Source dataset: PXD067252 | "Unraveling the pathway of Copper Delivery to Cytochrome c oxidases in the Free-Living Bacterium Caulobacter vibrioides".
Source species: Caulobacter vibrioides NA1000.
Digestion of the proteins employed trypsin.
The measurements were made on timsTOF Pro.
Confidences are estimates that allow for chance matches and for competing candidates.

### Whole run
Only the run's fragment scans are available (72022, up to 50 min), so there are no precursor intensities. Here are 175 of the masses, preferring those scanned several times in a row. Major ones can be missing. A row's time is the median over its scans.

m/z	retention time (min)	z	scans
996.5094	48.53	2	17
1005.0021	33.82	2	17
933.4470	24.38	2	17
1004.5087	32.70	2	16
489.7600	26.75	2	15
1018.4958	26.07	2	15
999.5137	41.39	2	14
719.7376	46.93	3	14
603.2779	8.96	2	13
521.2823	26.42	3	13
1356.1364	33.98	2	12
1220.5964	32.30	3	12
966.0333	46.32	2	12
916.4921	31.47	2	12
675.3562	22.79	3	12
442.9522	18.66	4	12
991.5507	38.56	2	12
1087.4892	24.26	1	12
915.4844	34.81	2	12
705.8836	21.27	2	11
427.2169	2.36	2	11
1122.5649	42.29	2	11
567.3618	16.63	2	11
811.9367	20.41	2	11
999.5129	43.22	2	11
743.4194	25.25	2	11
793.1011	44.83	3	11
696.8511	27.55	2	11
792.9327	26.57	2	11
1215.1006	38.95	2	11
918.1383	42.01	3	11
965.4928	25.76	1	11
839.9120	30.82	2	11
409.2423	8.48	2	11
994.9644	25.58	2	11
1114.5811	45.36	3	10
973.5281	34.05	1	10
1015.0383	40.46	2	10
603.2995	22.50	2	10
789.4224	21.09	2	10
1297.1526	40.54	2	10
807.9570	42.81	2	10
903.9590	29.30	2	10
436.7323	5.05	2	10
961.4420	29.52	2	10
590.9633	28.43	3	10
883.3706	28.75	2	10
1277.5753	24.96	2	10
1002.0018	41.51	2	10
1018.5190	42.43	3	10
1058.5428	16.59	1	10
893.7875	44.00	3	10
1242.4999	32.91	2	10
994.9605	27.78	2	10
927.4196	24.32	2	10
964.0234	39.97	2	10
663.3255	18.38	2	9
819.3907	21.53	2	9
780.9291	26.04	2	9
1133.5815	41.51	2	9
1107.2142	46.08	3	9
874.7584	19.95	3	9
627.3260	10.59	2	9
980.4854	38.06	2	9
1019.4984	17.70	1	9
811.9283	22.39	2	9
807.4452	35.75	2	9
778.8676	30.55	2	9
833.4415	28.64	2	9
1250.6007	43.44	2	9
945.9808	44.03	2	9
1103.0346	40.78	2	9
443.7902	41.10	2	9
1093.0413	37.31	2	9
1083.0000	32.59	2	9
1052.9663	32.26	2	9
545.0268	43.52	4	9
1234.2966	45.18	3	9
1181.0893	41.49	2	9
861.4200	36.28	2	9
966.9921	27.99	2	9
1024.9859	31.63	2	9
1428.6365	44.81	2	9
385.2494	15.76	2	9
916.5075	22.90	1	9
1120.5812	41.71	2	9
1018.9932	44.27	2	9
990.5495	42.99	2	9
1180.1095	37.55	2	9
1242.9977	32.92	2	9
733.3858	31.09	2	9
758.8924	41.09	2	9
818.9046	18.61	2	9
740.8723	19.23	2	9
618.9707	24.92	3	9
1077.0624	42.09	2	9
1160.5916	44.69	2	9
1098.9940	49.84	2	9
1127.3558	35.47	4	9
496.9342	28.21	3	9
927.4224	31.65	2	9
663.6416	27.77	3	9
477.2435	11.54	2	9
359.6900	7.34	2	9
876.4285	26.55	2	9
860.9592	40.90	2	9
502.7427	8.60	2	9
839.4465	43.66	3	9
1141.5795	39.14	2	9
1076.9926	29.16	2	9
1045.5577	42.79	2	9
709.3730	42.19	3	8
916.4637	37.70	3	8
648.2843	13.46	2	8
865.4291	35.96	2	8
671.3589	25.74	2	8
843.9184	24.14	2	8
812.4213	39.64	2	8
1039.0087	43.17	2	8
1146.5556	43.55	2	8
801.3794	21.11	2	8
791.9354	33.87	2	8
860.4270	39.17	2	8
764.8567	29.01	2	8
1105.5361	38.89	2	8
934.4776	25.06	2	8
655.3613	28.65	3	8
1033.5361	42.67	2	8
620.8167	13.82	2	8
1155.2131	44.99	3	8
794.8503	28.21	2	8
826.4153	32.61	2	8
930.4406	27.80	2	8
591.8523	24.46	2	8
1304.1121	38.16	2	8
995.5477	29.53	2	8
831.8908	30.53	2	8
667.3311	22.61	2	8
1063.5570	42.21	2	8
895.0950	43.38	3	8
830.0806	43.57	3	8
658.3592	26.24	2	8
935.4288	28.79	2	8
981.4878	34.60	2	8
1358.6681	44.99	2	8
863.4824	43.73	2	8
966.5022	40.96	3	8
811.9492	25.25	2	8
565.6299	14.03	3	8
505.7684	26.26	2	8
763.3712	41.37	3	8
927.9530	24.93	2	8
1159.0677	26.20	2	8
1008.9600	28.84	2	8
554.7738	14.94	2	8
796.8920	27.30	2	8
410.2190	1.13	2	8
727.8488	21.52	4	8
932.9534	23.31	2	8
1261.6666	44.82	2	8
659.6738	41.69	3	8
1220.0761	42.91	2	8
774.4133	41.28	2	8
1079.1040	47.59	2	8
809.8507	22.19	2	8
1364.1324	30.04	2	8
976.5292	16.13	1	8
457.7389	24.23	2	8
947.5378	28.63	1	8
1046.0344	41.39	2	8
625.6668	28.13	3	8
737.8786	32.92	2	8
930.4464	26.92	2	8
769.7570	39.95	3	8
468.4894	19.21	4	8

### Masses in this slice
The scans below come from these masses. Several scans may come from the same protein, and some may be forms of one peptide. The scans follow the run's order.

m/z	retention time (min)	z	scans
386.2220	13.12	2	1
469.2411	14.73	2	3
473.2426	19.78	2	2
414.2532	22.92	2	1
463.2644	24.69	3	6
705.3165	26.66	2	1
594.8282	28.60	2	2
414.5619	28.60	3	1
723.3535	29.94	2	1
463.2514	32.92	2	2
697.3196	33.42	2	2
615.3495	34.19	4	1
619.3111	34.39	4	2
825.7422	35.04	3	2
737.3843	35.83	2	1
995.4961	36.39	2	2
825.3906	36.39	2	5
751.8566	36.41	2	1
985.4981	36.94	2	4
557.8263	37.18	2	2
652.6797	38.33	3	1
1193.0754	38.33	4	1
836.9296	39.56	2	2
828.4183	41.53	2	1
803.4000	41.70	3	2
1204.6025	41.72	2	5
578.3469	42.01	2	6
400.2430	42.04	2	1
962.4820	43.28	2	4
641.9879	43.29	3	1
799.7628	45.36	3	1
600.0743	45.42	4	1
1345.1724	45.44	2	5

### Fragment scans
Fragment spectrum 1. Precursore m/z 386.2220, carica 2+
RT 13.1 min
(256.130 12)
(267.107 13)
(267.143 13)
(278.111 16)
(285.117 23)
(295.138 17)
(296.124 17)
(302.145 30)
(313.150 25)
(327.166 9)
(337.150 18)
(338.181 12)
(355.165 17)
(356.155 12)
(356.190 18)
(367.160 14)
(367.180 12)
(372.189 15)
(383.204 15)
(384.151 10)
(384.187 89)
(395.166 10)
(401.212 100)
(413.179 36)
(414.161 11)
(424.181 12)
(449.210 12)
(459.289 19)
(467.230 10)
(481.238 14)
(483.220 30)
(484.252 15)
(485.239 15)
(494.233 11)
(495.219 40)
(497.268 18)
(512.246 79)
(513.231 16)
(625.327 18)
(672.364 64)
Best hit: VGS[Dehydrated]SAQIK
Confidence in the match: uncertain, 45%
Alternative assignments: VGSS[Dehydrated]AQIK, uncertain, 45%
Ions assigned (best match): internal GS[Dehydrated]SA = 285.117, b4-H2O = 295.138, b4 = 313.150, internal S[Dehydrated]SAQ = 356.155, a5 = 356.190, b5 = 384.187, y4 = 459.289, a6 = 484.252, b6-H2O = 494.233, b6-NH3 = 495.219, b6 = 512.246, b7 = 625.327, y7 = 672.364

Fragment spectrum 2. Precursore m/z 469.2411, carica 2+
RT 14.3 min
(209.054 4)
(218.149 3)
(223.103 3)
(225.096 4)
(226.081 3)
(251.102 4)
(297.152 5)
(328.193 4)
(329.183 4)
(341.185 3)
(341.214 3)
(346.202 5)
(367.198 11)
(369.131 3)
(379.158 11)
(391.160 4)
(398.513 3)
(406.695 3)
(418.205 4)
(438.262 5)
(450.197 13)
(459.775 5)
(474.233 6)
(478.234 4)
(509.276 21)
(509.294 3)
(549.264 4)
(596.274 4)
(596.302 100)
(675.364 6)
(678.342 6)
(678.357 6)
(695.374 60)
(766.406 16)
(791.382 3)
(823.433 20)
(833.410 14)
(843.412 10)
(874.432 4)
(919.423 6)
Best hit: NGAVSYQAK
Confidence in the match: secure, 99%
Ions assigned: y2 = 218.149, b3-H2O = 225.096, b3-NH3 = 226.081, internal SY = 251.102, y3-NH3 = 329.183, y3 = 346.202, internal SYQA = 450.197, y4 = 509.276, y5 = 596.302, y6-NH3 = 678.342, y6 = 695.374, y7 = 766.406, b8 = 791.382, y8 = 823.433

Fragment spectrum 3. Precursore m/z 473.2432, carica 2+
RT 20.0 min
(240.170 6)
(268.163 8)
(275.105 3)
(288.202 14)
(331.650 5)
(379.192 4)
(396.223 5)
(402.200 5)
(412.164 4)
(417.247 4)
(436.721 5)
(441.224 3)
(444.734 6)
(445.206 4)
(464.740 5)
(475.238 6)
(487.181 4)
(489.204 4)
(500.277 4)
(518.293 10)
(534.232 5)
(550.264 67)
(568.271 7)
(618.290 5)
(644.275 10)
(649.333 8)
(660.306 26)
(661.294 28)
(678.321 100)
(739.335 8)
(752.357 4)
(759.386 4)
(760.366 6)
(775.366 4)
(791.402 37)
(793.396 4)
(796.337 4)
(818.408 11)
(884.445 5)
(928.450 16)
Best hit: GPIQYT[Dehydrated]ER
Confidence in the match: uncertain, 60%
Alternative assignments: GPIQYTE[Dehydrated]R, outside chance, 25%
Ions assigned (best match): a3 = 240.170, b3 = 268.163, b4-NH3 = 379.192, b4 = 396.223, y7^2 = 444.734, y4 = 550.264, y5-H2O = 660.306, y5-NH3 = 661.294, y5 = 678.321, y6 = 791.402

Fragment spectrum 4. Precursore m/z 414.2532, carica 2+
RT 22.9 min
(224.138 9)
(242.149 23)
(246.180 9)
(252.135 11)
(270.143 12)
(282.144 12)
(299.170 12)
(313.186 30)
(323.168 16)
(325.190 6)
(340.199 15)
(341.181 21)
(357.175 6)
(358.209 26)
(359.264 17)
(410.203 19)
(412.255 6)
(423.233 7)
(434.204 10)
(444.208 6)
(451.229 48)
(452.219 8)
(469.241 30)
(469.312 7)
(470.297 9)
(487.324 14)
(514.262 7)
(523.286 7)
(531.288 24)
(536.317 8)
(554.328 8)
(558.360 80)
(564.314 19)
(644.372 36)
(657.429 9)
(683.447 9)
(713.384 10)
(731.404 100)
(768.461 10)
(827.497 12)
Best hit: ST[Dehydrated]VAQIVK
Confidence in the match: uncertain, 50%
Alternative assignments: S[Dehydrated]TVAQIVK, uncertain, 40%
Ions assigned (best match): a3 = 242.149, y2 = 246.180, b3-H2O = 252.135, b3 = 270.143, internal VAQ = 299.170, a4 = 313.186, b4-H2O = 323.168, b4 = 341.181, y3 = 359.264, internal VAQI = 412.255, b5-H2O = 451.229, b5-NH3 = 452.219, b5 = 469.241, y4-H2O = 469.312, y4-NH3 = 470.297, y4 = 487.324, y5 = 558.360, b6-H2O = 564.314, y6 = 657.429, precursor = 827.497

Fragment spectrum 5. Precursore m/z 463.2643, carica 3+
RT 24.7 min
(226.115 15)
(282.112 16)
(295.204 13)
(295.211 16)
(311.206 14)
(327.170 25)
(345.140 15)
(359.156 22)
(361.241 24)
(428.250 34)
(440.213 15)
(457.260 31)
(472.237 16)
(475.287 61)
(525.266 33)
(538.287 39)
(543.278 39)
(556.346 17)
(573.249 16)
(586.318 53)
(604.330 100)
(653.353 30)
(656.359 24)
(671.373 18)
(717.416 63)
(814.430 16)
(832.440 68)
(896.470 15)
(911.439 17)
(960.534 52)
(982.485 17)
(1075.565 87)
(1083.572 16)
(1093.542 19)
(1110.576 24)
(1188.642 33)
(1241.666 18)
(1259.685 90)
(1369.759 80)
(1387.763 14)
Best hit: KALDKDLENTLK
Confidence in the match: secure, 99%
Ions assigned: b3-H2O = 295.211, internal ENT = 345.140, internal DKD = 359.156, y3 = 361.241, b4 = 428.250, internal LDKD = 472.237, y4 = 475.287, y9^2 = 538.287, b5 = 556.346, y5-H2O = 586.318, y5 = 604.330, b6-H2O = 653.353, b6 = 671.373, y6 = 717.416, y7-H2O = 814.430, y7 = 832.440, b8-NH3 = 896.470, y8 = 960.534, y9 = 1075.565, b10-H2O = 1110.576, y10 = 1188.642, b11 = 1241.666, y11 = 1259.685

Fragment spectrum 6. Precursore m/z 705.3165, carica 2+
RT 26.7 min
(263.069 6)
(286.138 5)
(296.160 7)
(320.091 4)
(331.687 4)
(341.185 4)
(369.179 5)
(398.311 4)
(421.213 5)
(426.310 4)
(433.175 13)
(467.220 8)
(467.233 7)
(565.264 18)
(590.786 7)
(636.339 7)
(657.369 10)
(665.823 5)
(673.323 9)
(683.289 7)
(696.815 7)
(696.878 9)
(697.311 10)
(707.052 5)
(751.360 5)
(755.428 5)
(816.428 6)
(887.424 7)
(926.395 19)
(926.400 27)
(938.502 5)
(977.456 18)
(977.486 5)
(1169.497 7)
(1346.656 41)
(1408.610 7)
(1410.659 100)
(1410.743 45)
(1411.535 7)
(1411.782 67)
Best hit: LGDM[Oxidation]PSVESMAEK
Confidence in the match: probable, 90%
Ions assigned: b3 = 286.138, b4-CH4SO = 369.179, b4 = 433.175, y5 = 565.264, precursor-CH4SO^2 = 673.323, precursor-NH3^2 = 696.815, precursor-NH3^2+i = 697.311, y9 = 977.456

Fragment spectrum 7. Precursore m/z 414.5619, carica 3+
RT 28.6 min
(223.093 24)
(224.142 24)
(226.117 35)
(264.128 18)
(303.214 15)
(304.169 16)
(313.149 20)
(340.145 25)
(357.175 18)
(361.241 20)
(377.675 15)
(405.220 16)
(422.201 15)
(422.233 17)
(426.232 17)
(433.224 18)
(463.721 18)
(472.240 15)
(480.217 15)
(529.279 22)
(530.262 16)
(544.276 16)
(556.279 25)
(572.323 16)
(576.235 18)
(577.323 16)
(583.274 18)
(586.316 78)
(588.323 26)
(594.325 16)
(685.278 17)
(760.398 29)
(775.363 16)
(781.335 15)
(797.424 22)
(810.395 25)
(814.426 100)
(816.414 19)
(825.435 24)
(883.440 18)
Best hit: ALDKDLE[Dehydrated]NTLK
Confidence in the match: outside chance, 15%
Alternative assignments: ALDKDLENT[Dehydrated]LK, outside chance, 10%
Ions assigned (best match): y3 = 361.241, internal LDKD = 472.240, y9^2 = 529.279, y5 = 586.316, y7 = 814.426

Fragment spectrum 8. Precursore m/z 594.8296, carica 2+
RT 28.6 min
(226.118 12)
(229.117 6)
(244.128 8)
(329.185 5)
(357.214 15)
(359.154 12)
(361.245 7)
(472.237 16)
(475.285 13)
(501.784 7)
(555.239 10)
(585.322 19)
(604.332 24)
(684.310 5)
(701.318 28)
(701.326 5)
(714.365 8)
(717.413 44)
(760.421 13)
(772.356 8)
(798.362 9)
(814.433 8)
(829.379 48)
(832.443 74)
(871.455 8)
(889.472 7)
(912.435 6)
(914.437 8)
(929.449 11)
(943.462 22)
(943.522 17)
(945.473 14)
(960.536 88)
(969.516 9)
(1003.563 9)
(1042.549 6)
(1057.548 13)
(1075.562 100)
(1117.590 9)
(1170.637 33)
Compared with scan 5, the neutral mass is about 199.13 Da lighter. The peaks in common include that scan's y3, y4, y5, y6, y7, y8 and y9. Shifted by that mass: scan 5's b4 to 229.117 (b2 here), b5 to 357.214 (b3 here), b6 to 472.237 (b4 here), b11 to 1042.549 (b9 here).
Best hit: LDKDLENTLK
Confidence in the match: secure, 99%
Ions assigned: b2 = 229.117, internal DK = 244.128, b3 = 357.214, internal DKD = 359.154, y3 = 361.245, b4 = 472.237, y4 = 475.285, b5 = 585.322, y5 = 604.332, b6 = 714.365, y6 = 717.413, y7-H2O = 814.433, y7 = 832.443, b8-NH3 = 912.435, b8 = 929.449, y8-NH3 = 943.522, y8 = 960.536, b9 = 1042.549, y9-H2O = 1057.548, y9 = 1075.562

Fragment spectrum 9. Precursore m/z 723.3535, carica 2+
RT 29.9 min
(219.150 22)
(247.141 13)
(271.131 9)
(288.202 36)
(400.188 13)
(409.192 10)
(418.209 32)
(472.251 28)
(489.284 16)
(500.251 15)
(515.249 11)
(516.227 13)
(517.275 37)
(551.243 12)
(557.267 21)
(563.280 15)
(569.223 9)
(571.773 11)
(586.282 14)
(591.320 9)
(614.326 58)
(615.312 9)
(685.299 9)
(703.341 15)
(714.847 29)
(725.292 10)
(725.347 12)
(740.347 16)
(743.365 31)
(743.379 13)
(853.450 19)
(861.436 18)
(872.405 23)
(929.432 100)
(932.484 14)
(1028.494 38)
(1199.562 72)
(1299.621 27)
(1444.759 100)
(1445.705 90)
Best hit: FVGNVGEEGPGDLR
Confidence in the match: secure, 99%
Ions assigned: a2 = 219.150, b2 = 247.141, y2 = 288.202, b4 = 418.209, a5 = 489.284, b5-NH3 = 500.251, b5 = 517.275, b6-NH3 = 557.267, y11^2 = 571.773, y6 = 614.326, b7 = 703.341, precursor-NH3^2 = 714.847, y7-H2O = 725.347, y7 = 743.365, y8 = 872.405, y9 = 929.432, y10 = 1028.494, y12 = 1199.562, precursor = 1445.705

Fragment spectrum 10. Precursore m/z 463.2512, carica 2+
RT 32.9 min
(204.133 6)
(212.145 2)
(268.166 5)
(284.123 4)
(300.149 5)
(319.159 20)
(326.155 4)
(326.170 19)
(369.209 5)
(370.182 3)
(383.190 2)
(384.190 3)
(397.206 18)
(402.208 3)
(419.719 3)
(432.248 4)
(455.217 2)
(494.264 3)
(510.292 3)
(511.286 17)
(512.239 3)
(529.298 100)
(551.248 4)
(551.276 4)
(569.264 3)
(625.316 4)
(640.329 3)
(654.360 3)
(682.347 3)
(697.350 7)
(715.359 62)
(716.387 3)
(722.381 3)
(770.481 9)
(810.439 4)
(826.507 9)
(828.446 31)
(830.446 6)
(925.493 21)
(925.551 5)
Best hit: PLGEPIDGK
Confidence in the match: secure, 99%
Ions assigned: y2 = 204.133, b3 = 268.166, internal GEP = 284.123, y3 = 319.159, internal PID = 326.170, internal PIDG = 383.190, b4 = 397.206, y4 = 432.248, internal EPID = 455.217, b5 = 494.264, y5-H2O = 511.286, y5 = 529.298, y6-H2O = 640.329, y7-H2O = 697.350, y7 = 715.359, b7 = 722.381, y8-H2O = 810.439, y8 = 828.446, precursor = 925.493

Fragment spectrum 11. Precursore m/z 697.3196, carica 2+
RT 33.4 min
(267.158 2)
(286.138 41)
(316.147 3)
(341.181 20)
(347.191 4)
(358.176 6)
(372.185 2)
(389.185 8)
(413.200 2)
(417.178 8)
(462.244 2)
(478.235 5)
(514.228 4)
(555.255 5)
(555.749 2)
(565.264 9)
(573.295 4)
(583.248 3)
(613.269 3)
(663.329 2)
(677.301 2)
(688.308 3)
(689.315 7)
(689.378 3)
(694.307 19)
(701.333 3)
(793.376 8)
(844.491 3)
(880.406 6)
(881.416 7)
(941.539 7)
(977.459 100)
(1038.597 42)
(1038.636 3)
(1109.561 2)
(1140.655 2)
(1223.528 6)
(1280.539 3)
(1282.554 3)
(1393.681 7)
Against scan 6, the neutral mass is about 15.99 Da lighter. Shared peaks include scan 6's b3, y5 and y9. Shifted by that mass: that scan's b4 to 417.178.
Best hit: LGDMPSVESMAEK
Confidence in the match: secure, 99%
Ions assigned: b3 = 286.138, y3 = 347.191, a4 = 389.185, internal PSVE = 413.200, b4 = 417.178, y4 = 478.235, b5 = 514.228, y5 = 565.264, b6-H2O = 583.248, precursor-H2O^2 = 688.308, y6 = 694.307, y7 = 793.376, y8 = 880.406, y9 = 977.459, y11 = 1223.528, y12 = 1280.539

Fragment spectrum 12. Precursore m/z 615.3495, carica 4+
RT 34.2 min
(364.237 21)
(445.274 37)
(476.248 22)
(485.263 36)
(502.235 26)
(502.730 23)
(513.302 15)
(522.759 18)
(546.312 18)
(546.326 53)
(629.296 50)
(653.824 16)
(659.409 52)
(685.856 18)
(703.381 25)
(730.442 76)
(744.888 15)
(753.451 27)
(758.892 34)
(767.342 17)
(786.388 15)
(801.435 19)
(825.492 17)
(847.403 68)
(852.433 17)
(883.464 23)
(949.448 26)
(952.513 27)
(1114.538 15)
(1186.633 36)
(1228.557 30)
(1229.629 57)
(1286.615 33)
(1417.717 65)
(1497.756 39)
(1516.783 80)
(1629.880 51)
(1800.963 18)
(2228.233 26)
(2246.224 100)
Best hit: VIGERPAGATPHTTQIVALTAGAVK
Confidence in the match: probable, 90%
Ions assigned: y5 = 445.274, y6 = 546.326, y7 = 659.409, b14-H2O^2 = 685.856, y8 = 730.442, b15^2 = 758.892, b10 = 952.513, b12 = 1186.633, b15 = 1516.783, b16 = 1629.880, y23-H2O = 2228.233, y23 = 2246.224

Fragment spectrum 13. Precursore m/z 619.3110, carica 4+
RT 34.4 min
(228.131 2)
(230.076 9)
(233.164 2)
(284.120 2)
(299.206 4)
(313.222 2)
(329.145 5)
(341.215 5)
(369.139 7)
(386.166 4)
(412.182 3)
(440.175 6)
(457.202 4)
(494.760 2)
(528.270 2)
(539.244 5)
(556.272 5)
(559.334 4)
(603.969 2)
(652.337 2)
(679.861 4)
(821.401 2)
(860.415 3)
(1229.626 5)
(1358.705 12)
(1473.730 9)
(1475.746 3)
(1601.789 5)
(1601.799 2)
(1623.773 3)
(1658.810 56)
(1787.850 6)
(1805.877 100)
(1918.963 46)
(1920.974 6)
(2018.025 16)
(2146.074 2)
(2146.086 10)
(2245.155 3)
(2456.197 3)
Best hit: DNVGAVIFGQDQEIKEGDEVRR
Confidence in the match: secure, 98%
Ions assigned: b2 = 230.076, b3 = 329.145, b4-NH3 = 369.139, b4 = 386.166, b5-NH3 = 440.175, b5 = 457.202, y8^2 = 494.760, b6-NH3 = 539.244, b6 = 556.272, y4 = 559.334, b7-NH3 = 652.337, y11^2 = 679.861, y14-NH3^2 = 821.401, y7 = 860.415, y11 = 1358.705, y12 = 1473.730, y13 = 1601.789, y14 = 1658.810, y15-H2O = 1787.850, y15 = 1805.877, y16 = 1918.963, y17 = 2018.025, y19 = 2146.086, y20 = 2245.155

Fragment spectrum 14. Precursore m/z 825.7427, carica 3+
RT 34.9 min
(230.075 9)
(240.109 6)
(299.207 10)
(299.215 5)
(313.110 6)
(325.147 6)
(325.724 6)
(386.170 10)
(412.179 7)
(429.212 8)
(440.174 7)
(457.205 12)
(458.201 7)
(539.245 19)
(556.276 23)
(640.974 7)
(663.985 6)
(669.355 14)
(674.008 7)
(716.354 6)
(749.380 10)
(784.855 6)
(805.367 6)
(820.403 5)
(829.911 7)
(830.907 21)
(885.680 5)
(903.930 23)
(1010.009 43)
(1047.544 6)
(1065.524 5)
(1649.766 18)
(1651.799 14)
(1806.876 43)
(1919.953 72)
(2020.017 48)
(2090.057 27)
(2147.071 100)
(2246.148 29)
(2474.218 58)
Best hit: DNVGAVIFGQDQ[Deamidated]EIKEGDEVRR
Confidence in the match: outside chance, 30%
Alternative assignments: DNVGAVIFGQ[Deamidated]DQEIKEGDEVRR, outside chance, 30%
Ions assigned (best match): b2 = 230.075, b4 = 386.170, a5 = 429.212, b5-NH3 = 440.174, b5 = 457.205, b6-NH3 = 539.245, b6 = 556.276, b7 = 669.355, y15^2 = 903.930, y17^2 = 1010.009, y19-NH3^2 = 1065.524, y15 = 1806.876, y16 = 1919.953, y18 = 2090.057, y19 = 2147.071, y20 = 2246.148

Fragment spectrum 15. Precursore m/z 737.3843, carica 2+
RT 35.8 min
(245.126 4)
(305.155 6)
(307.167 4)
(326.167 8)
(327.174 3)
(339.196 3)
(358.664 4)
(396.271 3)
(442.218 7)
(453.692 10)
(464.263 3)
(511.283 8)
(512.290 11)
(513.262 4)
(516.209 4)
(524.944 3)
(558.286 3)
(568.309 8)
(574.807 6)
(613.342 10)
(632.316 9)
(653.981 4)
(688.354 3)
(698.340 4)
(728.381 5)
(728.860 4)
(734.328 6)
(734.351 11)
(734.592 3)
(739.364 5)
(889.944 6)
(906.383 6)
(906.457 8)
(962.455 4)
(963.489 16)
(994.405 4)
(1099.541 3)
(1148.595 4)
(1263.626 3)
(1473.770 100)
Best hit: PIDGKGPIQYTER
Confidence in the match: favoured, 65%
Ions assigned: b3 = 326.167, b5 = 511.283, b6 = 568.309, y10^2 = 574.807, y11^2 = 632.316, precursor-H2O^2 = 728.381, precursor-NH3^2 = 728.860, y7 = 906.457, y8 = 963.489, y10 = 1148.595, y11 = 1263.626, precursor = 1473.770

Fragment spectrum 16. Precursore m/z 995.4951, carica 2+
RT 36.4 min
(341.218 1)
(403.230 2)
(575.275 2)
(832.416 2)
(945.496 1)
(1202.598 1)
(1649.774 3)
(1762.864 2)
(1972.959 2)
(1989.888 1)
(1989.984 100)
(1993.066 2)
Best hit: GAVIFGQDQEIKEGDEVR
Confidence in the match: probable, 90%
Ions assigned: b4 = 341.218, y3 = 403.230, y5 = 575.275, y7 = 832.416, y8 = 945.496, y10 = 1202.598, y14 = 1649.774, y15 = 1762.864, precursor = 1989.984

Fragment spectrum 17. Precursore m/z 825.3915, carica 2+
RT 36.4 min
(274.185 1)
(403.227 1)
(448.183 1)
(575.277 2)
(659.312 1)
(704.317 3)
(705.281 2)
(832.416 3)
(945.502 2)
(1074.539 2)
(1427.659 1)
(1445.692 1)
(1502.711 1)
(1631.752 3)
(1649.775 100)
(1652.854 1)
Compared with scan 16, this peptide measures about 340.21 Da lighter. The peaks in common include scan 16's y3, y5, y7 and y8.
Best hit: FGQDQEIKEGDEVR
Confidence in the match: secure, 99%
Ions assigned: y2 = 274.185, y3 = 403.227, b4 = 448.183, y5 = 575.277, y11^2 = 659.312, y6 = 704.317, b6 = 705.281, y7 = 832.416, y8 = 945.502, y9 = 1074.539, y12-H2O = 1427.659, y12 = 1445.692, y13 = 1502.711, precursor = 1649.775

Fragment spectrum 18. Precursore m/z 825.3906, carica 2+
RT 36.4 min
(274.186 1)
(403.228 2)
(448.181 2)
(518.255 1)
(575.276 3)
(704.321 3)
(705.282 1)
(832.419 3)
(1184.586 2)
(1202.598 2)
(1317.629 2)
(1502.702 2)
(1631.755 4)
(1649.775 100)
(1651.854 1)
Same precursor as scan 17 and at about the same time. The peaks in common include scan 17's b4, b6, y2, y3, y5, y6, y7 and y13.
Best hit: FGQDQEIKEGDEVR
Confidence in the match: secure, 99%
Ions assigned: y2 = 274.186, y3 = 403.228, b4 = 448.181, y4 = 518.255, y5 = 575.276, y6 = 704.321, b6 = 705.282, y7 = 832.419, y10-H2O = 1184.586, y10 = 1202.598, y11 = 1317.629, y13 = 1502.702, precursor = 1649.775

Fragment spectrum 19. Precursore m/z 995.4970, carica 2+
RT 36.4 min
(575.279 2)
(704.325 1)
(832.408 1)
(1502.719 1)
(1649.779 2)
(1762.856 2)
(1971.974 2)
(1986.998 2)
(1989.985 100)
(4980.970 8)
The same precursor as scan 16 and at about the same time. Recurring here: that scan's y5, y7, y14 and y15.
Best hit: GAVIFGQDQEIKEGDEVR
Confidence in the match: probable, 90%
Ions assigned: y5 = 575.279, y6 = 704.325, y7 = 832.408, y13 = 1502.719, y14 = 1649.779, y15 = 1762.856, precursor = 1989.985

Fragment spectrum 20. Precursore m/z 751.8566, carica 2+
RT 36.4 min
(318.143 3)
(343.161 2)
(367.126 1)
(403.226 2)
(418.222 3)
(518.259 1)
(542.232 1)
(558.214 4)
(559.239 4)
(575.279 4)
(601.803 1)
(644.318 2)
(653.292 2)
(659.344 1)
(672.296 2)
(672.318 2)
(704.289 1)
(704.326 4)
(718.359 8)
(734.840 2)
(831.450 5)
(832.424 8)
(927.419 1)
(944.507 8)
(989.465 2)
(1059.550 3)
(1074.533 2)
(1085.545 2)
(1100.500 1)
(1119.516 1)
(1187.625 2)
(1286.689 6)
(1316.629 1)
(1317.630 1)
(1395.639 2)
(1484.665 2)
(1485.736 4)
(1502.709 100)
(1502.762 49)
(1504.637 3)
Relative to scan 18, this peptide measures about 147.07 Da lighter. The peaks in common include that scan's y3, y4, y5, y6, y7 and y11. Shifted by that mass: scan 18's b6 to 558.214 (b5 here).
Best hit: GQDQEIKEGDEVR
Confidence in the match: probable, 90%
Ions assigned: y3 = 403.226, y4 = 518.259, b10-NH3^2 = 542.232, b5 = 558.214, y5 = 575.279, y10^2 = 601.803, b6-H2O = 653.292, y6 = 704.326, y7 = 832.424, y9 = 1074.533, b10 = 1100.500, y11 = 1317.630, precursor = 1502.709

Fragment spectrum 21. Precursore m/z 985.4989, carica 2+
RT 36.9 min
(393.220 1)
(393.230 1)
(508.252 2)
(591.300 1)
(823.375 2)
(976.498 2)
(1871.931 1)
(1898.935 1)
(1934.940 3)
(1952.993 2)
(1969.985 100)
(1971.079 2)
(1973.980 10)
Best hit: AHALDEWIDVTKDESLK
Confidence in the match: probable, 90%
Ions assigned: b4 = 393.220, b5 = 508.252, y5 = 591.300, b7 = 823.375, precursor-H2O^2 = 976.498, y16 = 1898.935, precursor = 1969.985

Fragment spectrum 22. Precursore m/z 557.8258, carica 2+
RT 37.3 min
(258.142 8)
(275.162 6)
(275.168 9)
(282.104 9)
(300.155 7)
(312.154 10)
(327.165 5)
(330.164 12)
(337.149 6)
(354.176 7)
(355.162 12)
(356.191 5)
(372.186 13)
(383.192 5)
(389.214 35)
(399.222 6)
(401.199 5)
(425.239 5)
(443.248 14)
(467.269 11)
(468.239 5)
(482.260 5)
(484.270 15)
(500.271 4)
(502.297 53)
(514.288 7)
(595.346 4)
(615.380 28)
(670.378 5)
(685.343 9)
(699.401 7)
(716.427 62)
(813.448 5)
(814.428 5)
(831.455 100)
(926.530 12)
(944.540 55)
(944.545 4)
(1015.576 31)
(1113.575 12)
Best hit: VAIDTILNQK
Confidence in the match: secure, 99%
Ions assigned: y2-NH3 = 258.142, y2 = 275.168, internal AID = 300.155, internal IDT-H2O = 312.154, internal IDT = 330.164, internal LNQ = 356.191, y3-NH3 = 372.186, y3 = 389.214, b4 = 399.222, internal AIDT = 401.199, internal IDTI = 443.248, b5-H2O = 482.260, b5 = 500.271, y4 = 502.297, b6-H2O = 595.346, y5 = 615.380, y6-NH3 = 699.401, y6 = 716.427, y7-H2O = 813.448, y7-NH3 = 814.428, y7 = 831.455, y8-H2O = 926.530, y8 = 944.540, y9 = 1015.576

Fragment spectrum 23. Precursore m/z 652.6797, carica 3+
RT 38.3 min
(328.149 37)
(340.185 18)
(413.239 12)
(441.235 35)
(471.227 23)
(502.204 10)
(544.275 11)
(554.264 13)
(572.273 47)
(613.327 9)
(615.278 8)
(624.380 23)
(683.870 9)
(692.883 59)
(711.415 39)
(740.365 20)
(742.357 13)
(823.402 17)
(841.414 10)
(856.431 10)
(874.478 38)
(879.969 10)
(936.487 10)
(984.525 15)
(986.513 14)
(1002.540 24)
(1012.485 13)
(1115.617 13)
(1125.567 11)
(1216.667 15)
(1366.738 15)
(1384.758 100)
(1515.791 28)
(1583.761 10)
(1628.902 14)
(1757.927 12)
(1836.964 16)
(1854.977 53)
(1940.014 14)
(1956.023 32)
Best hit: none found

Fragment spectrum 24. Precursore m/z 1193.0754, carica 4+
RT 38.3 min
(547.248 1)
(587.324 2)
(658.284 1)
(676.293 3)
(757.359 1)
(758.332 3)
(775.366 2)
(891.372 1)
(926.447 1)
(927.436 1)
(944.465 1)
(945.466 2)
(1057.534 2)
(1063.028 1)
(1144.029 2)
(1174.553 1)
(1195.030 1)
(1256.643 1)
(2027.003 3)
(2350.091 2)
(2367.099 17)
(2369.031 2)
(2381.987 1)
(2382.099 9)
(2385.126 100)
Best hit: no confident match

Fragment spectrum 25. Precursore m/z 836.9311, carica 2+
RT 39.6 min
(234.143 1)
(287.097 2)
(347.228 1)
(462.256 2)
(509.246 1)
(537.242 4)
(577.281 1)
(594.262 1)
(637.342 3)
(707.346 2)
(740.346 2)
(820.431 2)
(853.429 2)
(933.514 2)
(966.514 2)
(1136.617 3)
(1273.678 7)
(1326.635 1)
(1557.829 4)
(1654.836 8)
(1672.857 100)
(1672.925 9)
Best hit: DNGLHGLIIYDDLSK
Confidence in the match: secure, 99%
Ions assigned: y2 = 234.143, b3 = 287.097, y3 = 347.228, y4 = 462.256, a5 = 509.246, b5 = 537.242, y5 = 577.281, b6 = 594.262, y11^2 = 637.342, b7 = 707.346, y6 = 740.346, b8 = 820.431, y7 = 853.429, b9 = 933.514, y8 = 966.514, y10 = 1136.617, y11 = 1273.678, b12 = 1326.635, y14 = 1557.829, precursor = 1672.857

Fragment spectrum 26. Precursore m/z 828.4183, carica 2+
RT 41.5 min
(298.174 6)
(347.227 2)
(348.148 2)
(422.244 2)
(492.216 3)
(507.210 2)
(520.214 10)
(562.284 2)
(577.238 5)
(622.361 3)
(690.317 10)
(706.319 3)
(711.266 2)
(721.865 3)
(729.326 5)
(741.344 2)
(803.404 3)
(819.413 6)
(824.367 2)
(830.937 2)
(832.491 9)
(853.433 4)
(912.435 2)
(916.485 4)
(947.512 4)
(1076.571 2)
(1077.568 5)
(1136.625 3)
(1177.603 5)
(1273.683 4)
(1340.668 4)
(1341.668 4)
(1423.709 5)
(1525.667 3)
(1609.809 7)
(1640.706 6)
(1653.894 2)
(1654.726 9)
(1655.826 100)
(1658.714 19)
Against scan 25, the neutral mass is about 17.03 Da lighter. Shared peaks include that scan's y3, y7, y10 and y11. Shifted by that mass: scan 25's b5 to 520.214, b6 to 577.238, b7 to 690.317, b8 to 803.404, b9 to 916.485.
Best hit: DN[Ammonia-loss]GLHGLIIYDDLSK
Confidence in the match: favoured, 70%
Ions assigned: y3 = 347.227, a5 = 492.216, b5 = 520.214, b6 = 577.238, b7 = 690.317, b8 = 803.404, precursor-H2O^2 = 819.413, y7 = 853.433, b9 = 916.485, y10 = 1136.625, y11 = 1273.683, precursor = 1655.826

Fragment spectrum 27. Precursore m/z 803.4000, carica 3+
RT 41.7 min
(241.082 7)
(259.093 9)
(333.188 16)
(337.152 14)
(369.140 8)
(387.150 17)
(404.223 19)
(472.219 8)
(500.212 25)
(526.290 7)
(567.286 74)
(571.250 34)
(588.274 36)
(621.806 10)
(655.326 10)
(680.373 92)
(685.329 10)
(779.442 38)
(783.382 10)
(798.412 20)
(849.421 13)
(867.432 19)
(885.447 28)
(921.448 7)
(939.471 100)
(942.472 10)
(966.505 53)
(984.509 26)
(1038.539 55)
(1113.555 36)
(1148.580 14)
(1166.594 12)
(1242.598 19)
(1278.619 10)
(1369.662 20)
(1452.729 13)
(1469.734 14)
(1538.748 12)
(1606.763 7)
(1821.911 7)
Best hit: QPQYAPLSVEEQVC[Carbamidomethyl]VIYAGTR
Confidence in the match: secure, 98%
Ions assigned: internal EE-H2O = 241.082, internal EE = 259.093, y3 = 333.188, b3-NH3 = 337.152, internal EEQ-H2O = 369.140, internal EEQ = 387.150, y4 = 404.223, b4-NH3 = 500.212, internal PLSVE = 526.290, y5 = 567.286, b5-NH3 = 571.250, b5 = 588.274, internal PLSVEE = 655.326, y6 = 680.373, b6 = 685.329, y7 = 779.442, b7 = 798.412, b8-H2O = 867.432, b8 = 885.447, y8-H2O = 921.448, y8 = 939.471, b9-H2O = 966.505, b9 = 984.509, y9 = 1038.539, b10 = 1113.555, y10-H2O = 1148.580, y10 = 1166.594, b11 = 1242.598, y11-NH3 = 1278.619, b13 = 1469.734

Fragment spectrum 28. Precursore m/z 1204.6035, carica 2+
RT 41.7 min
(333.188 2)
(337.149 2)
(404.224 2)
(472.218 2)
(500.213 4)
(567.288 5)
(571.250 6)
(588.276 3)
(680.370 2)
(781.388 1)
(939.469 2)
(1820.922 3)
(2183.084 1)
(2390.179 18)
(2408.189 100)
Same neutral mass as scan 27, at another charge and at about the same time. Shared peaks include scan 27's b5, y3, y4, y5, y6 and y8.
Best hit: QPQYAPLSVEEQVC[Carbamidomethyl]VIYAGTR
Confidence in the match: probable, 90%
Ions assigned: y3 = 333.188, b3-NH3 = 337.149, y4 = 404.224, b4-NH3 = 500.213, y5 = 567.288, b5-NH3 = 571.250, b5 = 588.276, y6 = 680.370, b7-NH3 = 781.388, y8 = 939.469, y16 = 1820.922, y19 = 2183.084, precursor = 2408.189

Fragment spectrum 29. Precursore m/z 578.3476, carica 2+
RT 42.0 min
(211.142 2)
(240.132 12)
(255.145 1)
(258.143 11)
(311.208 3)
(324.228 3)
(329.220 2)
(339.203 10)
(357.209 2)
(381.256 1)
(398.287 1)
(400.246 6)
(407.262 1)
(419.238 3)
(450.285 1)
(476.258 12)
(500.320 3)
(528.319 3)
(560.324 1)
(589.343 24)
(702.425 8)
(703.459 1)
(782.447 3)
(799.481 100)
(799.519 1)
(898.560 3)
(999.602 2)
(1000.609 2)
Best hit: GVTVPIIGFPR
Confidence in the match: secure, 99%
Ions assigned: internal PI = 211.142, b3-H2O = 240.132, y2-NH3 = 255.145, b3 = 258.143, internal PII = 324.228, b4-H2O = 339.203, b4 = 357.209, y7^2 = 400.246, y3 = 419.238, y4 = 476.258, internal PIIGF = 528.319, y5 = 589.343, y6 = 702.425, y7-NH3 = 782.447, y7 = 799.481, y8 = 898.560, y9 = 999.602, y9+i = 1000.609

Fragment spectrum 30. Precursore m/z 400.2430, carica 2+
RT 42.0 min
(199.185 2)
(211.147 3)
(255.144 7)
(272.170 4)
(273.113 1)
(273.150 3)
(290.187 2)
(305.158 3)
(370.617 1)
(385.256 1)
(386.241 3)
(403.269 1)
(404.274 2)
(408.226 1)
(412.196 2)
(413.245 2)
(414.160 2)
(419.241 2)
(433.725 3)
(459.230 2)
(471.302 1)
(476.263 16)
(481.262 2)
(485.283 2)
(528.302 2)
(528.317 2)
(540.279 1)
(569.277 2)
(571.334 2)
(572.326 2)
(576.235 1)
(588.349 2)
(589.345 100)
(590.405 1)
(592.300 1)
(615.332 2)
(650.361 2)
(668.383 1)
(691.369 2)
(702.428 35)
Compared with scan 29, the neutral mass is about 356.21 Da lighter. Recurring here: that scan's y3, y4, y5 and y6.
Best hit: PIIGFPR
Confidence in the match: secure, 99%
Ions assigned: b2 = 211.147, y2-NH3 = 255.144, y2 = 272.170, y3 = 419.241, y4-NH3 = 459.230, y4 = 476.263, b5 = 528.317, y5-NH3 = 572.326, y5 = 589.345, y6 = 702.428

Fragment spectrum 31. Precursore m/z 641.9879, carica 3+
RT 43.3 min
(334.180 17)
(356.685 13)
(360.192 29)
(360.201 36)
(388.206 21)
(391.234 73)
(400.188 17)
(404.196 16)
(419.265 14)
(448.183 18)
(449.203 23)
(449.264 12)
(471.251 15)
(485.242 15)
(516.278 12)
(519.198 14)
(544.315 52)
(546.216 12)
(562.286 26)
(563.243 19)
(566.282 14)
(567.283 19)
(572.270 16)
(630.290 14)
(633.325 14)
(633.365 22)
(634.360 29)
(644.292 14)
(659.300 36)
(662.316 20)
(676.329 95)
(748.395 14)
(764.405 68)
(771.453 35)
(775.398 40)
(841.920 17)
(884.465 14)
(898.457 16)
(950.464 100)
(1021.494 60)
Best hit: IYGLDNVQAGEMLEFPK
Confidence in the match: secure, 99%
Ions assigned: y3 = 391.234, internal YGLD = 449.203, b5 = 562.286, y10-H2O^2 = 566.282, y5 = 633.365, b6-NH3 = 659.300, b6 = 676.329, y6 = 764.405, b7 = 775.398, y8 = 950.464, y9 = 1021.494

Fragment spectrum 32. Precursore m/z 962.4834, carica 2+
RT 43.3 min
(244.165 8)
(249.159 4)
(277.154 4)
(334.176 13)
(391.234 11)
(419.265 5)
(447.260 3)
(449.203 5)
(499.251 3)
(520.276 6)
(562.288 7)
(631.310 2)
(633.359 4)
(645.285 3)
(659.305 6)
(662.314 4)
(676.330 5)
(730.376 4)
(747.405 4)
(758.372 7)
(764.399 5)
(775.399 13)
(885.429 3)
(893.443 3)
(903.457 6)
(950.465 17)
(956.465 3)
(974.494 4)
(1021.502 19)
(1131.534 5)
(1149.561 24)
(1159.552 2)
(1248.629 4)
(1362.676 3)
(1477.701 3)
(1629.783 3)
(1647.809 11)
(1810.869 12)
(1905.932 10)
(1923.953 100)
The same neutral mass as scan 31, at another charge and at about the same time. The peaks in common include scan 31's b5, b6, b7, y3, y5, y6, y8 and y9.
Best hit: IYGLDNVQAGEMLEFPK
Confidence in the match: secure, 99%
Ions assigned: y2 = 244.165, a2 = 249.159, b2 = 277.154, b3 = 334.176, y3 = 391.234, a4 = 419.265, b4 = 447.260, internal YGLD = 449.203, y4 = 520.276, b5 = 562.288, y5 = 633.359, b6-NH3 = 659.305, b6 = 676.330, a7 = 747.405, b7-NH3 = 758.372, y6 = 764.399, b7 = 775.399, y7 = 893.443, b8 = 903.457, y8 = 950.465, b9 = 974.494, y9 = 1021.502, y10 = 1149.561, y11 = 1248.629, y12 = 1362.676, y13 = 1477.701, y15-H2O = 1629.783, y15 = 1647.809, y16 = 1810.869, precursor = 1923.953

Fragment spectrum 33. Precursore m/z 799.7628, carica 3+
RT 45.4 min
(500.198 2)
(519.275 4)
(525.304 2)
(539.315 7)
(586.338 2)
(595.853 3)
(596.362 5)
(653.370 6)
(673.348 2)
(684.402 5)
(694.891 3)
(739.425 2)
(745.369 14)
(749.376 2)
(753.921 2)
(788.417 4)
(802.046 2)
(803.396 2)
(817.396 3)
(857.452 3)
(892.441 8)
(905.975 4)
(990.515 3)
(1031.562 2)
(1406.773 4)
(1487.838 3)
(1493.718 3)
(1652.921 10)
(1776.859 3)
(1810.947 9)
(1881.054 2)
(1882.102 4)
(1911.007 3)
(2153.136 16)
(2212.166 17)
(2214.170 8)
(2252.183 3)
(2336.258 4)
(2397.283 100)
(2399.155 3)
Best hit: GKGPFVVIAAHLDTVFPEGTDVK
Confidence in the match: probable, 90%
Ions assigned: internal PEGTD = 500.198, y5 = 519.275, b11^2 = 539.315, b6 = 586.338, b12^2 = 595.853, b13^2 = 653.370, b14-H2O^2 = 694.891, y7 = 745.369, y8 = 892.441, b14 = 1406.773, b15-H2O = 1487.838, b16 = 1652.921, y18 = 1911.007, y21 = 2212.166, precursor = 2397.283

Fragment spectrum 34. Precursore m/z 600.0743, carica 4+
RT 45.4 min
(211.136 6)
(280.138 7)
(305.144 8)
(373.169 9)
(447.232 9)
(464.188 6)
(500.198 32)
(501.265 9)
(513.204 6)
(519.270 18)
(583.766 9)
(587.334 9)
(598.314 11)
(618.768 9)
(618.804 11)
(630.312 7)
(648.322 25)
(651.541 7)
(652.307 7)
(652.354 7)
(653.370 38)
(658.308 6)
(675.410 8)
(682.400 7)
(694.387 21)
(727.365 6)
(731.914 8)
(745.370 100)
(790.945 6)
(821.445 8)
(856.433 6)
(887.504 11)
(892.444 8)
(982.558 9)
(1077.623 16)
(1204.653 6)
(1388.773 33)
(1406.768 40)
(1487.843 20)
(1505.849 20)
Same neutral mass as scan 33, in a different charge state and at about the same time. Shared peaks include that scan's b13^2, b14, y5, y7 and y8.
Best hit: GKGPFVVIAAHLDTVFPEGTDVK
Confidence in the match: probable, 90%
Ions assigned: internal PEGTD = 500.198, y5-H2O = 501.265, y5 = 519.270, b12-NH3^2 = 587.334, y6-H2O = 630.312, y6 = 648.322, b13^2 = 653.370, y7-H2O = 727.365, y7 = 745.370, y8 = 892.444, b11 = 1077.623, b14-H2O = 1388.773, b14 = 1406.768, b15-H2O = 1487.843, b15 = 1505.849

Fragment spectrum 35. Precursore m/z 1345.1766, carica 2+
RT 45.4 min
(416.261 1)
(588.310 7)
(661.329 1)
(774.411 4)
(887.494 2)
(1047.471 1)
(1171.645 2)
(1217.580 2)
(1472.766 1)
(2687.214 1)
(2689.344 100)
Best hit: SQIANFGEEAAVSDVGQVLSVGDGIAR
Confidence in the match: probable, 90%
Ions assigned: y4 = 416.261, y6 = 588.310, b6 = 661.329, y8 = 774.411, y9 = 887.494, b10 = 1047.471, y12 = 1171.645, b12 = 1217.580, y15 = 1472.766, precursor = 2689.344

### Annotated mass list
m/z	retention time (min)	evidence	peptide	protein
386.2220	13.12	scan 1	VGS[Dehydrated]SAQIK (site uncertain)	atpA
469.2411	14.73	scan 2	NGAVSYQAK	Aminoacyl-histidine dipeptidase (A0A0H3CE08)
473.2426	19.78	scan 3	GPIQYT[Dehydrated]ER (site uncertain)	atpA
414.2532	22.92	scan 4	ST[Dehydrated]VAQIVK (site uncertain)	atpA
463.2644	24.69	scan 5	KALDKDLENTLK	atpA
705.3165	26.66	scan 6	LGDM[Oxidation]PSVESMAEK	hemE
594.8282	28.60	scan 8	LDKDLENTLK	atpA
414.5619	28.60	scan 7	ALDKDLE[Dehydrated]NTLK (only a guess)	atpA, if the peptide is right
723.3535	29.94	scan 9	FVGNVGEEGPGDLR	Aminoacyl-histidine dipeptidase (A0A0H3CE08)
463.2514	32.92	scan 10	PLGEPIDGK	atpA
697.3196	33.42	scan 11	LGDMPSVESMAEK	hemE
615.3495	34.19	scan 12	VIGERPAGATPHTTQIVALTAGAVK	Aminoacyl-histidine dipeptidase (A0A0H3CE08)
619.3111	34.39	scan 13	DNVGAVIFGQDQEIKEGDEVRR	atpA
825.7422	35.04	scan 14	DNVGAVIFGQDQ[Deamidated]EIKEGDEVRR (only a guess)	atpA, if the peptide is right
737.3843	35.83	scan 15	PIDGKGPIQYTER (uncertain)	atpA, if the peptide is right
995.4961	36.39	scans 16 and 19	GAVIFGQDQEIKEGDEVR	atpA
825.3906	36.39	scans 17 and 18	FGQDQEIKEGDEVR	atpA
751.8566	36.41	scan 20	GQDQEIKEGDEVR	atpA
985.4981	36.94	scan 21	AHALDEWIDVTKDESLK	Aminoacyl-histidine dipeptidase (A0A0H3CE08)
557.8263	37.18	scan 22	VAIDTILNQK	atpA
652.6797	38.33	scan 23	not assigned	-
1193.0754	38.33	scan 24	not assigned	-
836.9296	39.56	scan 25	DNGLHGLIIYDDLSK	atpA
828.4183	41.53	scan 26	DN[Ammonia-loss]GLHGLIIYDDLSK (uncertain)	atpA, if the peptide is right
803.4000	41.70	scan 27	QPQYAPLSVEEQVC[Carbamidomethyl]VIYAGTR	atpA
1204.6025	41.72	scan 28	QPQYAPLSVEEQVC[Carbamidomethyl]VIYAGTR	atpA
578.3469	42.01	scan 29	GVTVPIIGFPR	hemE
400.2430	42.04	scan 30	PIIGFPR	hemE
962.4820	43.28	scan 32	IYGLDNVQAGEMLEFPK	atpA
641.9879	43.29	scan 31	IYGLDNVQAGEMLEFPK	atpA
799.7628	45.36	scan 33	GKGPFVVIAAHLDTVFPEGTDVK	Aminoacyl-histidine dipeptidase (A0A0H3CE08)
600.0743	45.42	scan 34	GKGPFVVIAAHLDTVFPEGTDVK	Aminoacyl-histidine dipeptidase (A0A0H3CE08)
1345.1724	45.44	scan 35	SQIANFGEEAAVSDVGQVLSVGDGIAR	atpA

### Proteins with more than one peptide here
- Scans 1, 3, 4, 5, 8, 10, 13, 16, 17, 18, 19, 20, 22, 25, 27, 28, 31, 32 and 35: 15 peptides of ATP synthase subunit alpha (atpA, B8H5I2). These scans cover residues 14-57, 70-91, 111-127, 179-188, 212-219, 260-274, 375-382, 431-451 and 488-499 of its 510 residues. Scans 7, 14, 15 and 26 may belong here too.
- Scans 2, 9, 12, 21, 33 and 34: 5 peptides of Aminoacyl-histidine dipeptidase (CCNA_03127, A0A0H3CE08). These scans cover residues 111-133, 176-189, 330-363 and 400-416 of its 432 residues.
- Scans 6, 11, 29 and 30: 3 peptides of Uroporphyrinogen decarboxylase (hemE, B8GW41). These scans cover residues 104-116 and 240-250 of its 351 residues.